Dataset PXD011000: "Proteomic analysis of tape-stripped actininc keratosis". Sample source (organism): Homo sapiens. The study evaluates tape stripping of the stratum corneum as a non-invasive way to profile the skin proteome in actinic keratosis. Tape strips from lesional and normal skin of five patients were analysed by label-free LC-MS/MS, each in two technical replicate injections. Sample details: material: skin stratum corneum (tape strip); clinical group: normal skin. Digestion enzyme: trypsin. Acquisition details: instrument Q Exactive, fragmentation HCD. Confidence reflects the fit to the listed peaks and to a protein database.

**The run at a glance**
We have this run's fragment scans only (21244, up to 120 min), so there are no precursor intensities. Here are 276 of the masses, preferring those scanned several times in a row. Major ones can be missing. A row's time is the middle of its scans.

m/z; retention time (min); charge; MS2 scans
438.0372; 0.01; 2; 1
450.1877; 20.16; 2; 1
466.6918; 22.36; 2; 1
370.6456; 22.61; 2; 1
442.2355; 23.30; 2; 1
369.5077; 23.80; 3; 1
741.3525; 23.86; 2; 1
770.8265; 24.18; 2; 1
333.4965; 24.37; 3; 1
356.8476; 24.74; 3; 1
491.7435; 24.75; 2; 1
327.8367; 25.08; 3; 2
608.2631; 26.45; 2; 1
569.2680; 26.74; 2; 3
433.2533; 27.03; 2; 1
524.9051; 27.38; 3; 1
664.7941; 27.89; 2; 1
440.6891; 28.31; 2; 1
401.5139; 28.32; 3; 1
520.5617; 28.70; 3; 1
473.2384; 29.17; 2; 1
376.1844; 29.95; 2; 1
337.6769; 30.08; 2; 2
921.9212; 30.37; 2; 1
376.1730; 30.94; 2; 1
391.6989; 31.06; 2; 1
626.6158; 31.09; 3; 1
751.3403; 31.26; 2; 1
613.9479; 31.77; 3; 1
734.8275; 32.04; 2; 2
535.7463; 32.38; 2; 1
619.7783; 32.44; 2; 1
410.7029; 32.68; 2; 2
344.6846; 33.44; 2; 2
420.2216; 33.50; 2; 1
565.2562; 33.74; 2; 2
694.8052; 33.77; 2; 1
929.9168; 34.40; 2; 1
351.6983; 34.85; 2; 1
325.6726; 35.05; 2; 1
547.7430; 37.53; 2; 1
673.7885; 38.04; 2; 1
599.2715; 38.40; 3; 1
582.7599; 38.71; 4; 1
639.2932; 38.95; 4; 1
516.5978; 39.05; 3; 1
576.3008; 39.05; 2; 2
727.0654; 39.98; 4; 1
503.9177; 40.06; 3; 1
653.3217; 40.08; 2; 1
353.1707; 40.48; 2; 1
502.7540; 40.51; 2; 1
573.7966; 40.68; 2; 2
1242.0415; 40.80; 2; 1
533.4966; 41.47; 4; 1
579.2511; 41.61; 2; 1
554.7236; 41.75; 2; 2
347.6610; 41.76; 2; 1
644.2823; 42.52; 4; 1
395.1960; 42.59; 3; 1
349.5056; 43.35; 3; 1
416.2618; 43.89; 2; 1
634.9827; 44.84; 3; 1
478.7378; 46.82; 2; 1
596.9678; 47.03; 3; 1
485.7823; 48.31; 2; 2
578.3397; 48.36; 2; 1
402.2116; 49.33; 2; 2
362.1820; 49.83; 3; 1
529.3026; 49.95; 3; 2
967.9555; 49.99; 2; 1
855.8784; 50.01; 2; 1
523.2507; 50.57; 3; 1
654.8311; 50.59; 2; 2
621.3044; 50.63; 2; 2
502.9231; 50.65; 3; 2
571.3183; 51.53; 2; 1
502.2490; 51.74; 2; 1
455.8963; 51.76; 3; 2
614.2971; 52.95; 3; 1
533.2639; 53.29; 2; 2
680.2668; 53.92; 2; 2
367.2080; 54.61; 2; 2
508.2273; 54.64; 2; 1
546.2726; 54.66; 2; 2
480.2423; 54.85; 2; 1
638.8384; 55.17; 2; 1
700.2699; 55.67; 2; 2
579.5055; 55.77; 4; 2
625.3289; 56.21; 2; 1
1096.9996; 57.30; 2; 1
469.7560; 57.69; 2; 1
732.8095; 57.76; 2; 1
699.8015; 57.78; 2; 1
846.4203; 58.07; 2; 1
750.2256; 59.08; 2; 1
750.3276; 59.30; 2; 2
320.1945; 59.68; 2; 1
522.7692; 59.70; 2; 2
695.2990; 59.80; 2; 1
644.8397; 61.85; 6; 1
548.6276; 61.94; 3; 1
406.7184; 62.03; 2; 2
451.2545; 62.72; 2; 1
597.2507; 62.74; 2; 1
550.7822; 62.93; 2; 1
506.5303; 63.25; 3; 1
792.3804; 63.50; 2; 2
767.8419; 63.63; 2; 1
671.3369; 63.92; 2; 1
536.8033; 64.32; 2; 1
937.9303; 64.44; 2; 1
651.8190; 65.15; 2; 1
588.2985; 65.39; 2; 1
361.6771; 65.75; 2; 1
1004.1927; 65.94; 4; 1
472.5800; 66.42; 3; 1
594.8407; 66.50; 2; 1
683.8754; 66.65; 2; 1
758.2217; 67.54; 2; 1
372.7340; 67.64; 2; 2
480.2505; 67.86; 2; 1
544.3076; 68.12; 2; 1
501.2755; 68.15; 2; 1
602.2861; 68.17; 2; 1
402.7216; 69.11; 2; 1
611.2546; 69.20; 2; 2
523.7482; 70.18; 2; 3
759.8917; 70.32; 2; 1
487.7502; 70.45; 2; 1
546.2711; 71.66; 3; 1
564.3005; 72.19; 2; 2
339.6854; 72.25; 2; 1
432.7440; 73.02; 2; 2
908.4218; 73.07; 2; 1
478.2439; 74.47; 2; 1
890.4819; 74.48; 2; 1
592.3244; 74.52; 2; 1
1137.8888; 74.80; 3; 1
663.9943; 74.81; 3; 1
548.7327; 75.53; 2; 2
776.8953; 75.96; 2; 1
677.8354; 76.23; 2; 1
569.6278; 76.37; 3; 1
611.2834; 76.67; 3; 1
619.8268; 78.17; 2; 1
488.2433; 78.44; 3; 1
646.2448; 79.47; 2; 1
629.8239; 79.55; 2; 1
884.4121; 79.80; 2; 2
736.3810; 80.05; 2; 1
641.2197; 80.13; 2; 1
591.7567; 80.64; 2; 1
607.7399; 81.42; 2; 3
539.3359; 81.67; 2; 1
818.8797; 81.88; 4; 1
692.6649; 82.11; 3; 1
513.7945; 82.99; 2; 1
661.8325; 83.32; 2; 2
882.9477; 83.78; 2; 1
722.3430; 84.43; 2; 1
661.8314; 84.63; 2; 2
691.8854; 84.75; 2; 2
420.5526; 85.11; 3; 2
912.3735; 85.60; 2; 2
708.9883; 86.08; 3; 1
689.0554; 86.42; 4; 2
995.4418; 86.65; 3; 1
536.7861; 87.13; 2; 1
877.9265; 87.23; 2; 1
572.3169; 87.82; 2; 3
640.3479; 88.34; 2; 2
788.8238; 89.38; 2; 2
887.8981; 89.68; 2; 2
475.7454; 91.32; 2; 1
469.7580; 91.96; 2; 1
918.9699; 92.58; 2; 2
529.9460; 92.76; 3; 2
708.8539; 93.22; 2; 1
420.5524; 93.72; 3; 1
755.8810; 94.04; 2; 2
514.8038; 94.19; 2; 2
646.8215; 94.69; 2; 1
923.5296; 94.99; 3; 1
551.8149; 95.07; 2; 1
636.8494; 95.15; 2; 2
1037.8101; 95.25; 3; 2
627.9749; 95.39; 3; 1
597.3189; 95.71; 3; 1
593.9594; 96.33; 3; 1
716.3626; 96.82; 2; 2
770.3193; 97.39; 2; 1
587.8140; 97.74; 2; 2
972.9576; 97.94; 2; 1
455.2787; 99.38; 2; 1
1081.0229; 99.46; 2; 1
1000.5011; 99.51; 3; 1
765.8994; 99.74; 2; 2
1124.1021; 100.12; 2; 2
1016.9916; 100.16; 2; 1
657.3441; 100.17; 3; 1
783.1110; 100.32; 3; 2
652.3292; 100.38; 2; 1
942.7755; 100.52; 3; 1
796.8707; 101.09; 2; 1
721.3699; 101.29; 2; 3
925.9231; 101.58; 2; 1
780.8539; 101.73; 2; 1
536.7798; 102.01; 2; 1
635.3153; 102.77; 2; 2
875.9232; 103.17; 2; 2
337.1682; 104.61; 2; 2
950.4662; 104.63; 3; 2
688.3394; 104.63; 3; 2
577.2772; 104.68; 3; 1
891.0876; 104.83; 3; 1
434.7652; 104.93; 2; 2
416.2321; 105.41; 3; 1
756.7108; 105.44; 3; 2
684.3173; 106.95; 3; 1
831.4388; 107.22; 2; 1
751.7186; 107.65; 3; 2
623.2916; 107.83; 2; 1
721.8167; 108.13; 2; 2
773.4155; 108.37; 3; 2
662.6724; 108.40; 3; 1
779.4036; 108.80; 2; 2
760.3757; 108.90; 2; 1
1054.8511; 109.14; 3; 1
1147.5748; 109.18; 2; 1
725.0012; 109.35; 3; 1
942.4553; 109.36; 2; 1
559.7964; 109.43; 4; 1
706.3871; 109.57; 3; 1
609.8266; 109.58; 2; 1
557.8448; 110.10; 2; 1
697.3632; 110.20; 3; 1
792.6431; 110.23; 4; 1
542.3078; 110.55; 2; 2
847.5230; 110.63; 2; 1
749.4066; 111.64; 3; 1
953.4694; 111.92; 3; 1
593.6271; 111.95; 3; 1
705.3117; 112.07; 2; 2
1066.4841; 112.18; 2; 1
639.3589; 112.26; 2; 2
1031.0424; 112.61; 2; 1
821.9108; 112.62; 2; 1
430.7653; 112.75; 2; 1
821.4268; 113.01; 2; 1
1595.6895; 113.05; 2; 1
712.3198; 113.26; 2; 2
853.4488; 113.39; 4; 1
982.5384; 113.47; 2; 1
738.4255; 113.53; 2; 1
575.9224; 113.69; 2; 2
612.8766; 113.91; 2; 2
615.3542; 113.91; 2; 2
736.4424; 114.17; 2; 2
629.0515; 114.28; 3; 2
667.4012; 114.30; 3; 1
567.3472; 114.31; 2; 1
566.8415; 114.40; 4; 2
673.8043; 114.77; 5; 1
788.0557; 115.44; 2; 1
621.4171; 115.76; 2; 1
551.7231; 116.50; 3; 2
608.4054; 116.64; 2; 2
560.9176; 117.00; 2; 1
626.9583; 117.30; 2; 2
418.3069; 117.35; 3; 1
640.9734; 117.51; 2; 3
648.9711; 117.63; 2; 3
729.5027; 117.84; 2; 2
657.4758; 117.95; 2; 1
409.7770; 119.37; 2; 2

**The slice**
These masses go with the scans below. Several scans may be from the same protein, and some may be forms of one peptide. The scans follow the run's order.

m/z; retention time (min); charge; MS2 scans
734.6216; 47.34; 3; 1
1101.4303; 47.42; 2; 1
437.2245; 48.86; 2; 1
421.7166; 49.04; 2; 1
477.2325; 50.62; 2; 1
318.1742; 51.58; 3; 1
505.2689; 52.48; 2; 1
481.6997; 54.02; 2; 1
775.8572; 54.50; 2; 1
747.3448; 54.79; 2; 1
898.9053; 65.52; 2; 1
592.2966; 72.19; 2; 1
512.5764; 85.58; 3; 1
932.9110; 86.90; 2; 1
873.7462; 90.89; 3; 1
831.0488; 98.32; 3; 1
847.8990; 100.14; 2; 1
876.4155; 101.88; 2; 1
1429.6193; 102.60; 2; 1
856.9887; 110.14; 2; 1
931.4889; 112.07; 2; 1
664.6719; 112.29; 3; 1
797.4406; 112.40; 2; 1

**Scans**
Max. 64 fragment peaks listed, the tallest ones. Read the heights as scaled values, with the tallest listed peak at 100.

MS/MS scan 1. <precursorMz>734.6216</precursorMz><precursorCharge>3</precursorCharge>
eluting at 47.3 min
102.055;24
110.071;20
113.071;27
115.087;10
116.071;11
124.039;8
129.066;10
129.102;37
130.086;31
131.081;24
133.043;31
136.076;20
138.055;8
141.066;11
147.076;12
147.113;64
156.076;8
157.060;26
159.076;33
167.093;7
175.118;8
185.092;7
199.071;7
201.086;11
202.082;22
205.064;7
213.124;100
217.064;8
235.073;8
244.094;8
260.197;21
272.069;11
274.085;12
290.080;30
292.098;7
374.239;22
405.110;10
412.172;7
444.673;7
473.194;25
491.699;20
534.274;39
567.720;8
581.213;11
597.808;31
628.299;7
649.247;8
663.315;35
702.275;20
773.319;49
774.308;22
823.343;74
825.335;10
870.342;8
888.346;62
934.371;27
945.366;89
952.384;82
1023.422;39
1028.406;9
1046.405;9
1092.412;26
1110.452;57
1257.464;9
Fragment assignments:
147.113 → y1 +K
260.197 → y2 +I
374.239 → y3 +N
534.274 → y4 +C[+57.0215]
663.315 → y5 +E
823.343 → y6 +C[+57.0215]
412.172 → y6^2+
952.384 → y7 +E
1023.422 → y8 +A
1110.452 → y9 +S
202.082 → b2 +[+57.0215]-GS
702.275 → b7
773.319 → b8 +A
888.346 → b9 +D
444.673 → b9^2+
945.366 → b10 +G
473.194 → b10^2+
1092.412 → b11 +M[+15.9949]
129.102 → y1-H2O
130.086 → y1-NH3
934.371 → y7-H2O
649.247 → y11-NH3^2+
870.342 → b9-H2O
1028.406 → b11-CH4SO
581.213 → b12-H2O^2+
129.066 → int. GA
131.081 → int. SA-CO
141.066 → int. SA-H2O
159.076 → int. SA
201.086 → int. AE
205.064 → int. GM[+15.9949]
217.064 → int. M[+15.9949]S-H2O
235.073 → int. M[+15.9949]S
244.094 → int. GAD
272.069 → int. EC[+57.0215]-H2O
274.085 → int. GM[+15.9949]S-H2O
290.080 → int. EC[+57.0215]
292.098 → int. GM[+15.9949]S
102.055 → immonium E
133.043 → immonium C(cam)
Assignment: [+57.0215]-GSDRDGGADGM[+15.9949]SAEC[+57.0215]EC[+57.0215]NIK [medium]
From: Desmoglein-1 (DSG1, Q02413), if the peptide is right

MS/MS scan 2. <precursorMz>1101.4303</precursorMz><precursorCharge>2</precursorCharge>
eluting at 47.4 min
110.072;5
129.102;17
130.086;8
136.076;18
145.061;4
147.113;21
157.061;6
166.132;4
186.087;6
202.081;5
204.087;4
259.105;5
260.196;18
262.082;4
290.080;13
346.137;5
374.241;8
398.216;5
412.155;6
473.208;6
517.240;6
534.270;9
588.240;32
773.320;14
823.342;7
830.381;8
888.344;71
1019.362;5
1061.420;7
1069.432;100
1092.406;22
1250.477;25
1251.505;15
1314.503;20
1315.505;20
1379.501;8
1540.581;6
Fragment assignments:
147.113 → y1 +K
260.196 → y2 +I
374.241 → y3 +N
534.270 → y4 +C[+57.0215]
823.342 → y6 +C[+57.0215]E
1314.503 → y11
202.081 → b2 +[+57.0215]-GS
473.208 → b4 +DR
588.240 → b5 +D
773.320 → b8 +GGA
888.344 → b9 +D
1092.406 → b11 +GM[+15.9949]
1250.477 → b13 +SA
1379.501 → b14 +E
129.102 → y1-H2O
130.086 → y1-NH3
517.240 → y4-NH3
1540.581 → y14-NH3
1315.505 → b14-CH4SO
1019.362 → b19-H2O^2+
1069.432 → prec-CH4SO^2+
186.087 → int. GGA
290.080 → int. EC[+57.0215]
Assignment: [+57.0215]-GSDRDGGADGM[+15.9949]SAEC[+57.0215]EC[+57.0215]NIK [medium]
From: Desmoglein-1 (DSG1, Q02413), if the peptide is right

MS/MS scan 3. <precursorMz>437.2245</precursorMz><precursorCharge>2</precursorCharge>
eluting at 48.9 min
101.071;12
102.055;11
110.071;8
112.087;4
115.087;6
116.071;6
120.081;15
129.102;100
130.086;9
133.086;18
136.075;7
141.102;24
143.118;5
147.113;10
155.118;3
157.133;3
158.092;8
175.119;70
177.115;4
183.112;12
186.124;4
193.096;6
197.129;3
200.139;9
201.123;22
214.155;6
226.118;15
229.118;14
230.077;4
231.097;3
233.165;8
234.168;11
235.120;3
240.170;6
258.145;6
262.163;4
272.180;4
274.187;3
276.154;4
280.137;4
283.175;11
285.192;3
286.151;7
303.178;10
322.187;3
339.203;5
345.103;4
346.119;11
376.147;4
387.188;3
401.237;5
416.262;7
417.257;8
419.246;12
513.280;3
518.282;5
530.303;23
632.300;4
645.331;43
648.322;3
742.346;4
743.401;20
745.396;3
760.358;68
Fragment assignments:
175.119 → y1 +R
303.178 → y2 +Q
416.262 → y3 +L
530.303 → y4 +N
645.331 → y5 +D
760.358 → y6 +D
229.118 → b2 +ID
158.092 → y1-NH3
286.151 → y2-NH3
513.280 → y4-NH3
742.346 → y6-H2O
201.123 → a2
345.103 → int. DDN
101.071 → immonium Q
112.087 → immonium R-NH3
Assignment: IDDNLQR [high]
From: Desmoglein-1 (DSG1, Q02413)

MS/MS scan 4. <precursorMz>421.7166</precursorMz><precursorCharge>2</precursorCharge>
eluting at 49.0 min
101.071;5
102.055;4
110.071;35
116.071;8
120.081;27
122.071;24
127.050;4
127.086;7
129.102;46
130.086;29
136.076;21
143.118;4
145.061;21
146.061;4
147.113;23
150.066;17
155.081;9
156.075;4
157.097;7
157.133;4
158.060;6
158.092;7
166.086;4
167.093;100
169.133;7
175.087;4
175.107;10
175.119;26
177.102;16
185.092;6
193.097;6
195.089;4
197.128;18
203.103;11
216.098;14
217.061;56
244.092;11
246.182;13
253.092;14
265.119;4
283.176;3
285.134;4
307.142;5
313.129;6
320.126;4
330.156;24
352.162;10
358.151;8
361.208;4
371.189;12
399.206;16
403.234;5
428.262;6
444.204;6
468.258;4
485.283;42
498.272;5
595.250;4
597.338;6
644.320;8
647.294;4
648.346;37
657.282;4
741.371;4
Fragment assignments:
175.119 → y1 +R
428.262 → y4 +PGV
485.283 → y5 +G
648.346 → y6 +Y
358.151 → b2 +H[+57.0215]Y
158.092 → y1-NH3
468.258 → y5-NH3
167.093 → a1
330.156 → a2
110.071 → immonium H
136.076 → immonium Y
Assignment: H[+57.0215]YGPGVR [low]; [+57.0215]-HYGPGVR [very low]
From: F-box only protein 50 (NCCRP1, Q6ZVX7)

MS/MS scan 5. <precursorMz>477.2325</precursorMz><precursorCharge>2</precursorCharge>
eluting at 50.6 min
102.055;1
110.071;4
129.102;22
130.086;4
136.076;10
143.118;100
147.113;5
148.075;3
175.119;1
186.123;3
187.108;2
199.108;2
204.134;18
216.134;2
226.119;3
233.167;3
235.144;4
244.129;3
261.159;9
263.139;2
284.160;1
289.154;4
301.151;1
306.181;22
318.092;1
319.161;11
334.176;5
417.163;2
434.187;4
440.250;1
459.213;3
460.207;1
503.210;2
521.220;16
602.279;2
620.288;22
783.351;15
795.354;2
Fragment assignments:
147.113 → y1 +K
204.134 → y2 +G
319.161 → y3 +D
434.187 → y4 +D
521.220 → y5 +S
620.288 → y6 +V
783.351 → y7 +Y
334.176 → b2 +[+57.0215]-IY
129.102 → y1-H2O
130.086 → y1-NH3
186.123 → y2-H2O
187.108 → y2-NH3
301.151 → y3-H2O
417.163 → y4-NH3
503.210 → y5-H2O
602.279 → y6-H2O
143.118 → a1
306.181 → a2
235.144 → int. YV-CO
263.139 → int. YV
318.092 → int. SDD
136.076 → immonium Y
Assignment: [+57.0215]-IYVSDDGK [fairly high]
From: Alpha-amylase 1A (AMY1A, P0DUB6) (or a close relative)

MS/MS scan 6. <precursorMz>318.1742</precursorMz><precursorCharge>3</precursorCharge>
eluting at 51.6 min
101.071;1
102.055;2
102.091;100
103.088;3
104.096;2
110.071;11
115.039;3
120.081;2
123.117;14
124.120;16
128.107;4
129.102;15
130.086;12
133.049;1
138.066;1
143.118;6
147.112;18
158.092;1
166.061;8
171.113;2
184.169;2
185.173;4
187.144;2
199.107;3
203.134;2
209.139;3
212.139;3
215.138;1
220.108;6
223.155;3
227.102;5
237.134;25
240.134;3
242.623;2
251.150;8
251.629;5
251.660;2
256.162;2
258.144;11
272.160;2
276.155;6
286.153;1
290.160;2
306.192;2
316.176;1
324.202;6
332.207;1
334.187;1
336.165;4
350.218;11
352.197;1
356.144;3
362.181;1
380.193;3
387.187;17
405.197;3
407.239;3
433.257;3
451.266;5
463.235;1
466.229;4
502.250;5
Fragment assignments:
147.112 → y1 +K
276.155 → y2 +E
405.197 → y3 +E
502.250 → y4 +P
251.629 → y4^2+
237.134 → b2 +VH
350.218 → b3 +L
451.266 → b4 +T
129.102 → y1-H2O
130.086 → y1-NH3
258.144 → y2-H2O
387.187 → y3-H2O
242.623 → y4-H2O^2+
332.207 → b3-H2O
433.257 → b4-H2O
209.139 → a2
334.187 → int. HLT-H2O
352.197 → int. HLT
356.144 → int. PEE
102.055 → immonium E
110.071 → immonium H
Assignment: VHLTPEEK [high]
From: Hemoglobin subunit beta (HBB, P68871) (or a close relative)

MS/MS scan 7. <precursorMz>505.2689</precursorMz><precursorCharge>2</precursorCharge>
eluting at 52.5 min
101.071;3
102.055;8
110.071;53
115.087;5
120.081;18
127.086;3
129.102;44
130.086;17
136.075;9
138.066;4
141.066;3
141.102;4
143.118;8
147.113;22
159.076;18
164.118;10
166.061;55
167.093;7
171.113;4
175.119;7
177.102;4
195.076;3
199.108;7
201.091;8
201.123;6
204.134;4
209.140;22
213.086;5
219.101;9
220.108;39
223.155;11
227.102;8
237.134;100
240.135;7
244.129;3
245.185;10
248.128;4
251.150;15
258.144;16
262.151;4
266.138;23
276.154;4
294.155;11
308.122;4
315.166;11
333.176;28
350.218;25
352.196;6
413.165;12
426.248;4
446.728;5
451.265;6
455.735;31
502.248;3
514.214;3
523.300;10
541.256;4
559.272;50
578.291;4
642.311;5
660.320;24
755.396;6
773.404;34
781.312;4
Against scan 6, this peptide measures about 57.02 Da heavier. Shared peaks include that scan's b2, b3, b4 and y1. Moved by the same mass: scan 6's y2 to 333.176, y4 to 559.272.
Fragment assignments:
147.113 → y1 +K
333.176 → y2 +E[+57.0215]
559.272 → y4 +PE
660.320 → y5 +T
773.404 → y6 +L
455.735 → y7^2+ +H
237.134 → b2 +VH
350.218 → b3 +L
451.265 → b4 +T
129.102 → y1-H2O
130.086 → y1-NH3
315.166 → y2-H2O
541.256 → y4-H2O
642.311 → y5-H2O
755.396 → y6-H2O
446.728 → y7-H2O^2+
209.140 → a2
171.113 → int. TP-CO
199.108 → int. TP
223.155 → int. HL-CO
227.102 → int. PE
251.150 → int. HL
352.196 → int. HLT
413.165 → int. PEE[+57.0215]
514.214 → int. TPEE[+57.0215]
102.055 → immonium E
110.071 → immonium H
Assignment: VHLTPEE[+57.0215]K [low]; VHLTPE[+57.0215]EK [very low]
From: Hemoglobin subunit beta (HBB, P68871) (or a close relative), if the peptide is right

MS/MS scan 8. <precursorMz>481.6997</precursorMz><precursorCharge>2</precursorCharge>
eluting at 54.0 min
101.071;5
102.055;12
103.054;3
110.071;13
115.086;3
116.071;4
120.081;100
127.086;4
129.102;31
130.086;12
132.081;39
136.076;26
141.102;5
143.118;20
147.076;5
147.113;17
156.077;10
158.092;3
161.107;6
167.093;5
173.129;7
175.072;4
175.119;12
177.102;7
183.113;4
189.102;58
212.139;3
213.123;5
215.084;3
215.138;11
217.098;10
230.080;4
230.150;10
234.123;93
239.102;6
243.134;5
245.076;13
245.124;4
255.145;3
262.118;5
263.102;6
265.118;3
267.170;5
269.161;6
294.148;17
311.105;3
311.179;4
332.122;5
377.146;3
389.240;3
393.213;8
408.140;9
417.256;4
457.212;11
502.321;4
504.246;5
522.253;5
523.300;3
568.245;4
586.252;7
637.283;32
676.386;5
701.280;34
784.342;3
Fragment assignments:
147.113 → y1 +K
294.148 → y2 +M[+15.9949]
457.212 → y3 +Y
586.252 → y4 +E
701.280 → y5 +D
262.118 → b2 +[+57.0215]-GF
377.146 → b3 +D
129.102 → y1-H2O
130.086 → y1-NH3
230.150 → y2-CH4SO
393.213 → y3-CH4SO
522.253 → y4-CH4SO
568.245 → y4-H2O
637.283 → y5-CH4SO
234.123 → a2
245.076 → int. DE
263.102 → int. FD
311.105 → int. YM[+15.9949]
408.140 → int. DEY
102.055 → immonium E
120.081 → immonium F
136.076 → immonium Y
Assignment: [+57.0215]-GFDEYM[+15.9949]K [medium]
From: Fatty acid-binding protein 5 (FABP5, Q01469), if the peptide is right

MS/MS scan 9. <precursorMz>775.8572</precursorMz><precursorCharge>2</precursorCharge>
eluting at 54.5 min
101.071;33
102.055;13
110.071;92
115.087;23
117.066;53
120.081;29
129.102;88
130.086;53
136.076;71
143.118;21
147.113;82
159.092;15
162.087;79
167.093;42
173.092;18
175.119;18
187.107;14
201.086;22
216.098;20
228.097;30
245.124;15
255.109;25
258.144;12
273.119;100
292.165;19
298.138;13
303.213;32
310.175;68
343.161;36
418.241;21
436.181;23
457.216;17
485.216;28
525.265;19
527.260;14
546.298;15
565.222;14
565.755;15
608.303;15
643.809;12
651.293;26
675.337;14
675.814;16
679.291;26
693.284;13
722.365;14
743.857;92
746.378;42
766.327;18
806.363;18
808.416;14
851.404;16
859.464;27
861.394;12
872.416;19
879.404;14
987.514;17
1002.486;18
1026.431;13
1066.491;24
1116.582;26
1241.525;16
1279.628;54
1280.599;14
Fragment assignments:
147.113 → y1 +K
310.175 → y2 +Y
525.265 → y4 +SQ
872.416 → y7 +SIM[+15.9949]
1066.491 → y8 +H[+57.0215]
675.814 → y10^2+ +FH
201.086 → b2 +AE
485.216 → b4 +FH
679.291 → b5 +H[+57.0215]
766.327 → b6 +S
879.404 → b7 +I
1026.431 → b8 +M[+15.9949]
1241.525 → b10 +SQ
129.102 → y1-H2O
130.086 → y1-NH3
292.165 → y2-H2O
608.303 → y5-CH4SO
808.416 → y7-CH4SO
861.394 → b7-H2O
173.092 → a2
457.216 → a4
651.293 → a5
743.857 → prec-CH4SO^2+
101.071 → immonium Q
102.055 → immonium E
110.071 → immonium H
120.081 → immonium F
136.076 → immonium Y
Assignment: AEFHH[+57.0215]SIM[+15.9949]SQYK [medium]
From: Desmoglein-1 (DSG1, Q02413), if the peptide is right

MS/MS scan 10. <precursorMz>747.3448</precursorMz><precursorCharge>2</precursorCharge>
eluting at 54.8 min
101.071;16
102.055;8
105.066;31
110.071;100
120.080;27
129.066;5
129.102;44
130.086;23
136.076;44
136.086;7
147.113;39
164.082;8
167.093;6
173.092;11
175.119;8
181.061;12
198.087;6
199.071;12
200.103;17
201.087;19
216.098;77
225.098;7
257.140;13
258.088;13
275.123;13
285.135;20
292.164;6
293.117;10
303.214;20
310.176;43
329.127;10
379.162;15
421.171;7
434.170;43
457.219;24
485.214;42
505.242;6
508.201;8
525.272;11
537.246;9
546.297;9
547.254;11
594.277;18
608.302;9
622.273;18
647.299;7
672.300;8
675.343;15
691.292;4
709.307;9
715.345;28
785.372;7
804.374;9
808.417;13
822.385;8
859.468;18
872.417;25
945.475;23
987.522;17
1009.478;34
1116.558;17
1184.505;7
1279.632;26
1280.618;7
Fragment assignments:
147.113 → y1 +K
310.176 → y2 +Y
525.272 → y4 +SQ
672.300 → y5 +M[+15.9949]
872.417 → y7 +SI
1009.478 → y8 +H
505.242 → y8^2+
647.299 → y10^2+ +FH
201.087 → b2 +AE
485.214 → b4 +FH
622.273 → b5 +H
709.307 → b6 +S
822.385 → b7 +I
1184.505 → b10 +M[+15.9949]SQ
129.102 → y1-H2O
130.086 → y1-NH3
292.164 → y2-H2O
608.302 → y5-CH4SO
808.417 → y7-CH4SO
945.475 → y8-CH4SO
691.292 → b6-H2O
804.374 → b7-H2O
173.092 → a2
457.219 → a4
594.277 → a5
715.345 → prec-CH4SO^2+
198.087 → int. SQ-H2O
216.098 → int. SQ
225.098 → int. HS
257.140 → int. FH-CO
275.123 → int. HH
285.135 → int. FH
379.162 → int. SQY
101.071 → immonium Q
102.055 → immonium E
110.071 → immonium H
120.080 → immonium F
136.076 → immonium Y
Assignment: AEFHHSIM[+15.9949]SQYK [high]
From: Desmoglein-1 (DSG1, Q02413)

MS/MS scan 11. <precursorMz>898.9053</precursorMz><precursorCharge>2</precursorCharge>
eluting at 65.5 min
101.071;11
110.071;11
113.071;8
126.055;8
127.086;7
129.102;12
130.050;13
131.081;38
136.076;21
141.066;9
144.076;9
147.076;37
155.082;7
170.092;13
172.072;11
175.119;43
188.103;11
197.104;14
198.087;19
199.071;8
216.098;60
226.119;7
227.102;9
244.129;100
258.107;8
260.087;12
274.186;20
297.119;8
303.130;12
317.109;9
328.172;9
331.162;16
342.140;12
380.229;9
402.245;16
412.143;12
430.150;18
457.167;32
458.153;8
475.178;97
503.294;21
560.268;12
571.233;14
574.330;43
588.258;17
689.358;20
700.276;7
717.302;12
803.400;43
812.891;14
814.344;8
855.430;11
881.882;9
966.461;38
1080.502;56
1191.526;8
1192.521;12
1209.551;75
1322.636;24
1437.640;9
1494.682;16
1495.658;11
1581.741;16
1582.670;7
Fragment assignments:
175.119 → y1 +R
274.186 → y2 +V
402.245 → y3 +Q
503.294 → y4 +T
574.330 → y5 +A
689.358 → y6 +D
803.400 → y7 +N
966.461 → y8 +Y
1080.502 → y9 +N
1209.551 → y10 +E
1322.636 → y11 +I
1494.682 → y13 +GD
216.098 → b2 +[+57.0215]-TG
303.130 → b3 +S
475.178 → b5 +GD
588.258 → b6 +I
717.302 → b7 +E
1191.526 → y10-H2O
1192.521 → y10-NH3
198.087 → b2-H2O
342.140 → b4-H2O
457.167 → b5-H2O
131.081 → a1
188.103 → a2
560.268 → a6
260.087 → int. SGD
317.109 → int. GSGD
101.071 → immonium Q
136.076 → immonium Y
Assignment: [+57.0215]-TGSGDIENYNDATQVR [low]
From: Alpha-amylase 1A (AMY1A, P0DUB6) (or a close relative), if the peptide is right

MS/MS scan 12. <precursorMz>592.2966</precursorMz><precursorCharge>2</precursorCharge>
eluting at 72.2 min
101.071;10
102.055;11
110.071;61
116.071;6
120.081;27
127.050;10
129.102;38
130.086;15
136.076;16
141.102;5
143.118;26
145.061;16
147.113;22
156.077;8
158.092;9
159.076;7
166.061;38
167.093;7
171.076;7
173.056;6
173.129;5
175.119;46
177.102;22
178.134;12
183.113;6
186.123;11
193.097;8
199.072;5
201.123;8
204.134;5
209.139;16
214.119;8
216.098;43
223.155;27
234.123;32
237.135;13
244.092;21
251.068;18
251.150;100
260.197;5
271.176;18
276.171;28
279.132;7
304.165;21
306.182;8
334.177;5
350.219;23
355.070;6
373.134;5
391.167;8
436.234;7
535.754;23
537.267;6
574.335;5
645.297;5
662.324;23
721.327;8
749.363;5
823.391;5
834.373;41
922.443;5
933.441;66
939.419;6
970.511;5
Fragment assignments:
175.119 → y1 +R
436.234 → y3 +NF
662.324 → y5 +PE
834.373 → y6 +D[+57.0215]
933.441 → y7 +V
535.754 → y8^2+ +H
251.150 → b2 +LH
350.219 → b3 +V
158.092 → y1-NH3
645.297 → y5-NH3
223.155 → a2
209.139 → int. HV-CO
216.098 → int. EN-CO
237.135 → int. HV
244.092 → int. EN
102.055 → immonium E
110.071 → immonium H
120.081 → immonium F
Assignment: LHVD[+57.0215]PENFR [fairly high]
From: Hemoglobin subunit beta (HBB, P68871) (or a close relative)

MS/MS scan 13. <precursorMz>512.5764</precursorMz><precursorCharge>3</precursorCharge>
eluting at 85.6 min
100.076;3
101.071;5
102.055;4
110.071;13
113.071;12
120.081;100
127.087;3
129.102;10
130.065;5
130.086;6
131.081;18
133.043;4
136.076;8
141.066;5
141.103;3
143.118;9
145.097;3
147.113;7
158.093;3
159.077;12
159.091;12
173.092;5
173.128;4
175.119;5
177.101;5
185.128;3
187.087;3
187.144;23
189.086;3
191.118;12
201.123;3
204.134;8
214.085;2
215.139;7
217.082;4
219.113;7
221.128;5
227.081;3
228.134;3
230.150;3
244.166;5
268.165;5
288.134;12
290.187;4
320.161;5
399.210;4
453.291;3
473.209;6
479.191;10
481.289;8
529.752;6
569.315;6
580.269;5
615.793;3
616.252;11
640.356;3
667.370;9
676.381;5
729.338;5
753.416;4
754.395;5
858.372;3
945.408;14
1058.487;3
Fragment assignments:
147.113 → y1 +K
479.191 → y3 +C[+57.0215]D[+57.0215]
616.252 → y4 +H
729.338 → y5 +L
858.372 → y6 +E
945.408 → y7 +S
473.209 → y7^2+
1058.487 → y8 +L
529.752 → y8^2+
580.269 → y9^2+ +T
615.793 → y10^2+ +A
159.077 → b2 +GT
129.102 → y1-H2O
130.086 → y1-NH3
141.066 → b2-H2O
288.134 → b3-H2O
131.081 → a2
145.097 → int. AT-CO
173.092 → int. AT
173.128 → int. LS-CO
187.144 → int. TL-CO
189.086 → int. SE-CO
191.118 → int. FA-CO
201.123 → int. LS
215.139 → int. TL
217.082 → int. SE
219.113 → int. FA
320.161 → int. TFA
102.055 → immonium E
110.071 → immonium H
120.081 → immonium F
133.043 → immonium C(cam)
Assignment: GTFATLSELHC[+57.0215]D[+57.0215]K [low]; GTFATLSELH[+57.0215]C[+57.0215]DK [very low]
From: Hemoglobin subunit beta (HBB, P68871) (or a close relative), if the peptide is right

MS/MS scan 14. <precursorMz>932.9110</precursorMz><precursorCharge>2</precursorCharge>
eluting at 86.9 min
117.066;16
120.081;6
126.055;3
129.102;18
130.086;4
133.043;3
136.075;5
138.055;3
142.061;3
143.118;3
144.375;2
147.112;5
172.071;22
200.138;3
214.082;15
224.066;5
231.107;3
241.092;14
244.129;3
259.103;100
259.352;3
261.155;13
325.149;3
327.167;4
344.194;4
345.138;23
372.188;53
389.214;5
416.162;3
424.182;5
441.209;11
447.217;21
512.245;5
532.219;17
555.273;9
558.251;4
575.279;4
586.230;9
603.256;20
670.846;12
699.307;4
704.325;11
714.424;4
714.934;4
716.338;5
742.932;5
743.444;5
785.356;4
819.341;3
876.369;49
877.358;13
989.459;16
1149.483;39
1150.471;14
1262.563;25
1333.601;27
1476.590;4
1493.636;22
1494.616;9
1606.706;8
Fragment assignments:
147.112 → y1 +K
261.155 → y2 +N
447.217 → y4 +GE
575.279 → y5 +Q
704.325 → y6 +E
819.341 → y7 +D
1149.483 → y10 +C[+57.0215]IG
1262.563 → y11 +L
1333.601 → y12 +A
1493.636 → y13 +C[+57.0215]
1606.706 → y14 +L
259.103 → b2 +[+57.0215]-SN
372.188 → b3 +L
532.219 → b4 +C[+57.0215]
603.256 → b5 +A
716.338 → b6 +L
876.369 → b7 +C[+57.0215]
989.459 → b8 +I
129.102 → y1-H2O
130.086 → y1-NH3
244.129 → y2-NH3
558.251 → y5-NH3
241.092 → b2-H2O
586.230 → b5-NH3
699.307 → b6-NH3
117.066 → a1
231.107 → a2
344.194 → a3
133.043 → immonium C(cam)
Assignment: [+57.0215]-SNLC[+57.0215]ALC[+57.0215]IGDEQGENK [medium]
From: Lactotransferrin (LTF, P02788), if the peptide is right

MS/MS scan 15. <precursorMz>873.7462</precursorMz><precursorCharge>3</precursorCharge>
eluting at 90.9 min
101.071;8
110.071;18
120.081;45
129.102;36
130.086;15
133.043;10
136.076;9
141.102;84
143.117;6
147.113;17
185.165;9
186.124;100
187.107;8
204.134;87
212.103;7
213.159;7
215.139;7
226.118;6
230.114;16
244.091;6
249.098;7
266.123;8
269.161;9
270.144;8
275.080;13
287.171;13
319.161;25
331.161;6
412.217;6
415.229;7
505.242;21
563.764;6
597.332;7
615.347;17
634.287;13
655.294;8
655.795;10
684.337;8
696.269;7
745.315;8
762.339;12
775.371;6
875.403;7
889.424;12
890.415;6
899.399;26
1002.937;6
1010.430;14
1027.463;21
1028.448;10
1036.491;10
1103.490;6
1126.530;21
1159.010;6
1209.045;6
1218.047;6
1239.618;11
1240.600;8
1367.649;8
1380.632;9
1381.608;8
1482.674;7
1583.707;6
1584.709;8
Fragment assignments:
147.113 → y1 +K
204.134 → y2 +G
319.161 → y3 +D
505.242 → y4 +W
634.287 → y5 +E
762.339 → y6 +Q
899.399 → y7 +H
1027.463 → y8 +Q
1126.530 → y9 +V
563.764 → y9^2+
1239.618 → y10 +L
1367.649 → y12 +GA
684.337 → y12^2+
1482.674 → y13 +D
1002.937 → y17^2+
186.124 → b1 +[+57.0215]-K
287.171 → b2 +T
415.229 → b3 +Q
615.347 → b5 +TV
775.371 → b6 +C[+57.0215]
889.424 → b7 +N
1036.491 → b8 +F
655.294 → b11^2+ +TDG
1380.632 → b12 +A
129.102 → y1-H2O
130.086 → y1-NH3
187.107 → y2-NH3
745.315 → y6-NH3
1010.430 → y8-NH3
1209.045 → y21-NH3^2+
269.161 → b2-H2O
270.144 → b2-NH3
597.332 → b5-H2O
185.165 → int. LV-CO
212.103 → int. TQ-H2O
213.159 → int. LV
230.114 → int. TQ
244.091 → int. DGA
266.123 → int. QH
275.080 → int. C[+57.0215]N
331.161 → int. TQT
101.071 → immonium Q
110.071 → immonium H
120.081 → immonium F
133.043 → immonium C(cam)
655.795 → b11^2+ isotope
Assignment: [+57.0215]-KTQTVC[+57.0215]NFTDGALVQHQEWDGK [fairly high]
From: Fatty acid-binding protein 5 (FABP5, Q01469)

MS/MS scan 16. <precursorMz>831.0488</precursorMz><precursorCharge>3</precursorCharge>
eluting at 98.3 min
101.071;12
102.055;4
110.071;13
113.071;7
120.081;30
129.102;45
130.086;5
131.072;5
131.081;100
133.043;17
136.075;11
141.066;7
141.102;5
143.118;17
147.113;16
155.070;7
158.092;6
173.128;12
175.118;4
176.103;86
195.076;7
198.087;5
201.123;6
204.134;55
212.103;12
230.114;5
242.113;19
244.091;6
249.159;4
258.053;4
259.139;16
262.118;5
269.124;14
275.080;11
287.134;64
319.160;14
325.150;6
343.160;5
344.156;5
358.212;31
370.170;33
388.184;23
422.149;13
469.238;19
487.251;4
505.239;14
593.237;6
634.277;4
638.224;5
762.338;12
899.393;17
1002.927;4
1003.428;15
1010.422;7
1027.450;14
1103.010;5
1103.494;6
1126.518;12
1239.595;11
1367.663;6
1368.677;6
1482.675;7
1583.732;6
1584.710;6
Compared with scan 15, this peptide measures about 128.09 Da lighter. The peaks in common include scan 15's y6, y7, y8, y9, y10, y12, y13 and y17^2+. Moved by the same mass: that scan's b3 to 287.134 (b2 here), b5 to 487.251 (b4 here).
Fragment assignments:
147.113 → y1 +K
204.134 → y2 +G
319.160 → y3 +D
505.239 → y4 +W
634.277 → y5 +E
762.338 → y6 +Q
899.393 → y7 +H
1027.450 → y8 +Q
1126.518 → y9 +V
1239.595 → y10 +L
1367.663 → y12 +GA
1482.675 → y13 +D
1583.732 → y14 +T
1002.927 → y17^2+ +C[+57.0215]NF
1103.010 → y19^2+ +TV
287.134 → b2 +[+57.0215]-TQ
388.184 → b3 +T
487.251 → b4 +V
129.102 → y1-H2O
130.086 → y1-NH3
1010.422 → y8-NH3
269.124 → b2-H2O
370.170 → b3-H2O
469.238 → b4-H2O
131.081 → a1
259.139 → a2
173.128 → int. TV-CO
201.123 → int. TV
212.103 → int. QT-H2O
230.114 → int. QT
244.091 → int. DGA
262.118 → int. NF
275.080 → int. C[+57.0215]N
422.149 → int. C[+57.0215]NF
101.071 → immonium Q
102.055 → immonium E
110.071 → immonium H
120.081 → immonium F
133.043 → immonium C(cam)
1368.677 → y12 isotope
Assignment: [+57.0215]-TQTVC[+57.0215]NFTDGALVQHQEWDGK [medium]
From: Fatty acid-binding protein 5 (FABP5, Q01469) (or a close relative), if the peptide is right

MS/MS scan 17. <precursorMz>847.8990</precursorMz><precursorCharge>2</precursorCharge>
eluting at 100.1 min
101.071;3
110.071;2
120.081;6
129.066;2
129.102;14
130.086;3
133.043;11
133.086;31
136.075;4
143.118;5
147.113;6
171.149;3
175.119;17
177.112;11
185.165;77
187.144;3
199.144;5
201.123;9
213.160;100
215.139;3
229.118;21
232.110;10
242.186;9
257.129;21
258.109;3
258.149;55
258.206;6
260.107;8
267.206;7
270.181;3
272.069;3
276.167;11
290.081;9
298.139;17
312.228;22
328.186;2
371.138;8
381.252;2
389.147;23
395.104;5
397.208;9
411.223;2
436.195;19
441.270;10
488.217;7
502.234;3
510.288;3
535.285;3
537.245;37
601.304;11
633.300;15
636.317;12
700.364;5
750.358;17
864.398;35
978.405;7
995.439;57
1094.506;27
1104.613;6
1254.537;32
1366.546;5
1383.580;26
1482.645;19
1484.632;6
Fragment assignments:
175.119 → y1 +R
276.167 → y2 +T
436.195 → y3 +C[+57.0215]
537.245 → y4 +T
636.317 → y5 +V
750.358 → y6 +N
864.398 → y7 +N
995.439 → y8 +M
1094.506 → y9 +V
1254.537 → y10 +C[+57.0215]
1383.580 → y11 +E
1482.645 → y12 +V
213.160 → b2 +LV
312.228 → b3 +V
441.270 → b4 +E
601.304 → b5 +C[+57.0215]
700.364 → b6 +V
978.405 → y8-NH3
1366.546 → y11-NH3
185.165 → a2
171.149 → int. VV-CO
199.144 → int. VV
201.123 → int. VT
229.118 → int. VE
232.110 → int. C[+57.0215]V-CO
260.107 → int. C[+57.0215]V
272.069 → int. EC[+57.0215]-H2O
290.081 → int. EC[+57.0215]
328.186 → int. VVE
371.138 → int. VEC[+57.0215]-H2O
389.147 → int. VEC[+57.0215]
488.217 → int. VVEC[+57.0215]
133.043 → immonium C(cam)
Assignment: LVVEC[+57.0215]VMNNVTC[+57.0215]TR [fairly high]
From: Fatty acid-binding protein 5 (FABP5, Q01469)

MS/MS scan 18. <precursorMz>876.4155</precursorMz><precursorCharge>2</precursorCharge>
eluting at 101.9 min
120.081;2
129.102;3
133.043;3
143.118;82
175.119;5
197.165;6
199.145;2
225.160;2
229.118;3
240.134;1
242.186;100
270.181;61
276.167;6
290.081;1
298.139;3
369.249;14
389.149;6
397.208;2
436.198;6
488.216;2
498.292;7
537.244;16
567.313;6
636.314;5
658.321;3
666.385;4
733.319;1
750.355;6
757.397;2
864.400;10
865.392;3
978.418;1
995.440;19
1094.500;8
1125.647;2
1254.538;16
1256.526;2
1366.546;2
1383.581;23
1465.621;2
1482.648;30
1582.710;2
Compared with scan 17, the neutral mass is about 57.03 Da heavier. Recurring here: scan 17's y5, y6, y7, y8, y9, y10, y11 and y12. Moved by the same mass: that scan's b4 to 498.292, b5 to 658.321, b6 to 757.397.
Fragment assignments:
175.119 → y1 +R
276.167 → y2 +T
436.198 → y3 +C[+57.0215]
537.244 → y4 +T
636.314 → y5 +V
750.355 → y6 +N
864.400 → y7 +N
995.440 → y8 +M
1094.500 → y9 +V
1254.538 → y10 +C[+57.0215]
1383.581 → y11 +E
1482.648 → y12 +V
270.181 → b2 +[+57.0215]-LV
369.249 → b3 +V
498.292 → b4 +E
658.321 → b5 +C[+57.0215]
757.397 → b6 +V
978.418 → y8-NH3
1366.546 → y11-NH3
1465.621 → y12-NH3
143.118 → a1
242.186 → a2
199.145 → int. VV
229.118 → int. VE
290.081 → int. EC[+57.0215]
389.149 → int. VEC[+57.0215]
488.216 → int. VVEC[+57.0215]
133.043 → immonium C(cam)
Assignment: [+57.0215]-LVVEC[+57.0215]VMNNVTC[+57.0215]TR [medium]
From: Fatty acid-binding protein 5 (FABP5, Q01469), if the peptide is right

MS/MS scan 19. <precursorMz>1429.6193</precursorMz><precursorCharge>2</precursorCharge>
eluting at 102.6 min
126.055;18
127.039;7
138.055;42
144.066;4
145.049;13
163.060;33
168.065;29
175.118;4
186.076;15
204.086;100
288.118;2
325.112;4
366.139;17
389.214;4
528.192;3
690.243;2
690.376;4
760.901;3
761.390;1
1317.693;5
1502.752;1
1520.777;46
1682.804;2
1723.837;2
Fragment assignments:
175.118 → y1 +R
389.214 → y3 +VD
690.376 → y6 +TSI
288.118 → b3 +TGE
138.055 → ox HexNAc fragment
144.066 → ox HexNAc fragment
168.065 → ox HexNAc-2H2O
186.076 → ox HexNAc-H2O
204.086 → ox HexNAc
366.139 → ox HexHexNAc
528.192 → ox Hex2HexNAc
760.901 → Y1^2+
1317.693 → Y0
1520.777 → Y1
1723.837 → Y2
Assignment: TGEIN[+1540.5285]ITSIVDR [fairly high]
From: Desmoglein-1 (DSG1, Q02413)

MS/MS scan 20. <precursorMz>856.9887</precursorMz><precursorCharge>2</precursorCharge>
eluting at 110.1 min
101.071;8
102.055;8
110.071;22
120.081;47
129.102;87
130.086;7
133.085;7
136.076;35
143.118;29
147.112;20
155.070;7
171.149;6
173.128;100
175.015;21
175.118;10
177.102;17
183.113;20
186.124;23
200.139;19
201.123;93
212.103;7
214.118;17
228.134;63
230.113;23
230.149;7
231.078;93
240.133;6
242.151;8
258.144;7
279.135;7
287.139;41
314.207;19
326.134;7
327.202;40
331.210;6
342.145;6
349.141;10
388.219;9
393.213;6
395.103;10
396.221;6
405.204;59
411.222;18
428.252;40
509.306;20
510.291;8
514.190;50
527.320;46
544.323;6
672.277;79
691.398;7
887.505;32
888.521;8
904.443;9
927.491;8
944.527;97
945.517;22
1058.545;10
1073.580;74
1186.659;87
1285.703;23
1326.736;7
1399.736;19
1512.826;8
Fragment assignments:
147.112 → y1 +K
388.219 → y4 +PGS
544.323 → y5 +R
691.398 → y6 +F
887.505 → y8 +PV
944.527 → y9 +G
1073.580 → y10 +E
1186.659 → y11 +I
1285.703 → y12 +V
1512.826 → y14 +LN
201.123 → b2 +TV
314.207 → b3 +L
428.252 → b4 +N
527.320 → b5 +V
129.102 → y1-H2O
130.086 → y1-NH3
927.491 → y9-NH3
183.113 → b2-H2O
411.222 → b4-NH3
509.306 → b5-H2O
510.291 → b5-NH3
173.128 → a2
186.124 → int. NV-CO
200.139 → int. LN-CO
214.118 → int. NV
228.134 → int. LN
327.202 → int. VLN
102.055 → immonium E
120.081 → immonium F
Assignment: TVLNVIEGPVFRPGSK [high]
From: Desmoglein-1 (DSG1, Q02413)

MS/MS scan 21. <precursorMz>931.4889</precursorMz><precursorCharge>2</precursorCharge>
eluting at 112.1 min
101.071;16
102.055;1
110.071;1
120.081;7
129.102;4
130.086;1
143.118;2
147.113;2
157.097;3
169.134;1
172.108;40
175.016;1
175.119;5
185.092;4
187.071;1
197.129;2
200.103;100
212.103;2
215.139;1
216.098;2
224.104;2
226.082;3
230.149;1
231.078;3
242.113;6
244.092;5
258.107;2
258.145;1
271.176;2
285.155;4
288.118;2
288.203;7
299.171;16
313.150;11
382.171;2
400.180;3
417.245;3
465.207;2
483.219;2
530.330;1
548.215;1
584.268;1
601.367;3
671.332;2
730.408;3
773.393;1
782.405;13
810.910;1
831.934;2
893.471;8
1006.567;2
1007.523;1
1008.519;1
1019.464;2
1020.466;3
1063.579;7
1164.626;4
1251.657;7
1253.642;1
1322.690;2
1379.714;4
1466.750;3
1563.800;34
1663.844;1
Fragment assignments:
175.119 → y1 +R
288.203 → y2 +L
417.245 → y3 +E
530.330 → y4 +L
601.367 → y5 +A
730.408 → y6 +E
893.471 → y7 +Y
1063.579 → y9 +GI
1164.626 → y10 +T
1251.657 → y11 +S
1322.690 → y12 +A
1379.714 → y13 +G
1466.750 → y14 +S
1563.800 → y15 +P
782.405 → y15^2+
831.934 → y16^2+ +V
200.103 → b2 +[+57.0215]-AA
299.171 → b3 +V
773.393 → y15-H2O^2+
101.071 → a1
172.108 → a2
271.176 → a3
157.097 → int. PS-CO
169.134 → int. VP-CO
185.092 → int. PS
197.129 → int. VP
216.098 → int. SGA
224.104 → int. PSG-H2O
242.113 → int. PSG
313.150 → int. PSGA
400.180 → int. PSGAS
102.055 → immonium E
Assignment: [+57.0215]-AAVPSGASTGIYEALELR [medium]
From: Alpha-enolase (ENO1, P06733) (or a close relative), if the peptide is right

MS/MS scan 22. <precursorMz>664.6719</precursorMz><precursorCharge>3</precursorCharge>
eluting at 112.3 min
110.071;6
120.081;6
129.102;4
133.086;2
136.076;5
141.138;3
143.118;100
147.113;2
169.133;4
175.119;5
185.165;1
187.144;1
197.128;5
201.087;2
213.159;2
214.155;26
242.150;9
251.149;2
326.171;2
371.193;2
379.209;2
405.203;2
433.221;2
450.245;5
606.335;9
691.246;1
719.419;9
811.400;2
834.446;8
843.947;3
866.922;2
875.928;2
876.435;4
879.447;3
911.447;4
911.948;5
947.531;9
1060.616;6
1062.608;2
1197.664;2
Fragment assignments:
175.119 → y1 +R
379.209 → y3 +GF
450.245 → y4 +A
606.335 → y6 +GV
719.419 → y7 +I
834.446 → y8 +D
947.531 → y9 +I
1060.616 → y10 +L
1197.664 → y11 +H
875.928 → y15^2+
911.447 → y16^2+ +A
242.150 → b2 +[+57.0215]-IA
371.193 → b3 +E
433.221 → y4-NH3
866.922 → y15-H2O^2+
879.447 → y16-CH4SO^2+
143.118 → a1
214.155 → a2
201.087 → int. AE
251.149 → int. HL
110.071 → immonium H
120.081 → immonium F
136.076 → immonium Y
876.435 → y15^2+ isotope
911.948 → y16^2+ isotope
Assignment: [+57.0215]-IAEYM[+15.9949]NHLIDIGVAGFR [fairly high]
From: Alpha-amylase 1A (AMY1A, P0DUB6) (or a close relative)

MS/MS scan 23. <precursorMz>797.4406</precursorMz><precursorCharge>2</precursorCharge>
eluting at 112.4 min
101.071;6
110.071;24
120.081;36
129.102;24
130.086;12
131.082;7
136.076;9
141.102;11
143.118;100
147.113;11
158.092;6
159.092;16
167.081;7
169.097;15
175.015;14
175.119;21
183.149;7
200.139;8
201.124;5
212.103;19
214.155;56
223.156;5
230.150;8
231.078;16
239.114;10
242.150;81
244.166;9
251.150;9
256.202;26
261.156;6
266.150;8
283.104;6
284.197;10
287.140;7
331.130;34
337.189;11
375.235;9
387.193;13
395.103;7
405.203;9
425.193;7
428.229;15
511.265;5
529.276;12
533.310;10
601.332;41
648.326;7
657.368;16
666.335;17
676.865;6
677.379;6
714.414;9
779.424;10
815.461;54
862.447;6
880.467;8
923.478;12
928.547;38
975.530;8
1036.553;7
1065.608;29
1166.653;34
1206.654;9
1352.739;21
Fragment assignments:
175.119 → y1 +R
375.235 → y3 +SL
601.332 → y5 +PE
714.414 → y6 +I
815.461 → y7 +T
928.547 → y8 +I
1065.608 → y9 +H
533.310 → y9^2+
1166.653 → y10 +T
1352.739 → y11 +W
676.865 → y11^2+
242.150 → b2 +[+57.0215]-IA
428.229 → b3 +W
529.276 → b4 +T
666.335 → b5 +H
779.424 → b6 +I
880.467 → b7 +T
158.092 → y1-NH3
511.265 → b4-H2O
648.326 → b5-H2O
143.118 → a1
214.155 → a2
201.124 → int. SL
223.156 → int. HI-CO
239.114 → int. TH
251.150 → int. HI
425.193 → int. WTH
110.071 → immonium H
159.092 → immonium W
Assignment: [+57.0215]-IAWTHITIPESLR [medium]
From: Toll-interacting protein (TOLLIP, Q9H0E2), if the peptide is right

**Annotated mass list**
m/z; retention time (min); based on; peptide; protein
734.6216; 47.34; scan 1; [+57.0215]-GSDRDGGADGM[+15.9949]SAEC[+57.0215]EC[+57.0215]NIK (uncertain); DSG1, if the peptide is right
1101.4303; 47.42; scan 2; [+57.0215]-GSDRDGGADGM[+15.9949]SAEC[+57.0215]EC[+57.0215]NIK (uncertain); DSG1, if the peptide is right
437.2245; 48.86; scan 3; IDDNLQR; DSG1
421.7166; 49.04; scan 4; H[+57.0215]YGPGVR (site uncertain); NCCRP1
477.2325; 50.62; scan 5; [+57.0215]-IYVSDDGK; AMY1A (or a close relative)
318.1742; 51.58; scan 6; VHLTPEEK; HBB (or a close relative)
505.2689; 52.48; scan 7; VHLTPEE[+57.0215]K (uncertain); HBB (or a close relative), if the peptide is right
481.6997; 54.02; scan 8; [+57.0215]-GFDEYM[+15.9949]K (uncertain); FABP5, if the peptide is right
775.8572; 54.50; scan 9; AEFHH[+57.0215]SIM[+15.9949]SQYK (uncertain); DSG1, if the peptide is right
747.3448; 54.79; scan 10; AEFHHSIM[+15.9949]SQYK; DSG1
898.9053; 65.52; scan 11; [+57.0215]-TGSGDIENYNDATQVR (uncertain); AMY1A (or a close relative), if the peptide is right
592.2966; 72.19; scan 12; LHVD[+57.0215]PENFR; HBB (or a close relative)
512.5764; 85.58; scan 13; GTFATLSELHC[+57.0215]D[+57.0215]K (uncertain); HBB (or a close relative), if the peptide is right
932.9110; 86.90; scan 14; [+57.0215]-SNLC[+57.0215]ALC[+57.0215]IGDEQGENK (uncertain); LTF, if the peptide is right
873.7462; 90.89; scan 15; [+57.0215]-KTQTVC[+57.0215]NFTDGALVQHQEWDGK; FABP5
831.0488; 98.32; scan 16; [+57.0215]-TQTVC[+57.0215]NFTDGALVQHQEWDGK (uncertain); FABP5 (or a close relative), if the peptide is right
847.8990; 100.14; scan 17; LVVEC[+57.0215]VMNNVTC[+57.0215]TR; FABP5
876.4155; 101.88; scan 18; [+57.0215]-LVVEC[+57.0215]VMNNVTC[+57.0215]TR (uncertain); FABP5, if the peptide is right
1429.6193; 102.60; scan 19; TGEIN[+1540.5285]ITSIVDR; DSG1
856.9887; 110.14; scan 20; TVLNVIEGPVFRPGSK; DSG1
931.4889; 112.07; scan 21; [+57.0215]-AAVPSGASTGIYEALELR (uncertain); ENO1 (or a close relative), if the peptide is right
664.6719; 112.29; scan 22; [+57.0215]-IAEYM[+15.9949]NHLIDIGVAGFR; AMY1A (or a close relative)
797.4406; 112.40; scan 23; [+57.0215]-IAWTHITIPESLR (uncertain); TOLLIP, if the peptide is right

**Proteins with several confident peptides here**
- Scans 3, 10, 19 and 20: 4 peptides of Desmoglein-1 (DSG1, Q02413). These scans cover residues 106-117, 355-366, 375-390 and 467-473 of its 1049 residues. Scans 1, 2 and 9 may belong here too.
- Scans 5 and 22: 2 peptides of Alpha-amylase 1A (AMY1A, P0DUB6). These scans cover residues 194-210 and 482-489 of its 511 residues. Each could also come from a close relative. Scan 11 may belong here too.
- Scans 6 and 12: 2 peptides of Hemoglobin subunit beta (HBB, P68871). These scans cover residues 2-9 and 97-105 of its 147 residues. Each could also come from a close relative. Scans 7 and 13 may belong here too.
- Scans 15 and 17: 2 peptides of Fatty acid-binding protein 5 (FABP5, Q01469). These scans cover residues 82-103 and 116-129 of its 135 residues. Scans 8, 16 and 18 may belong here too.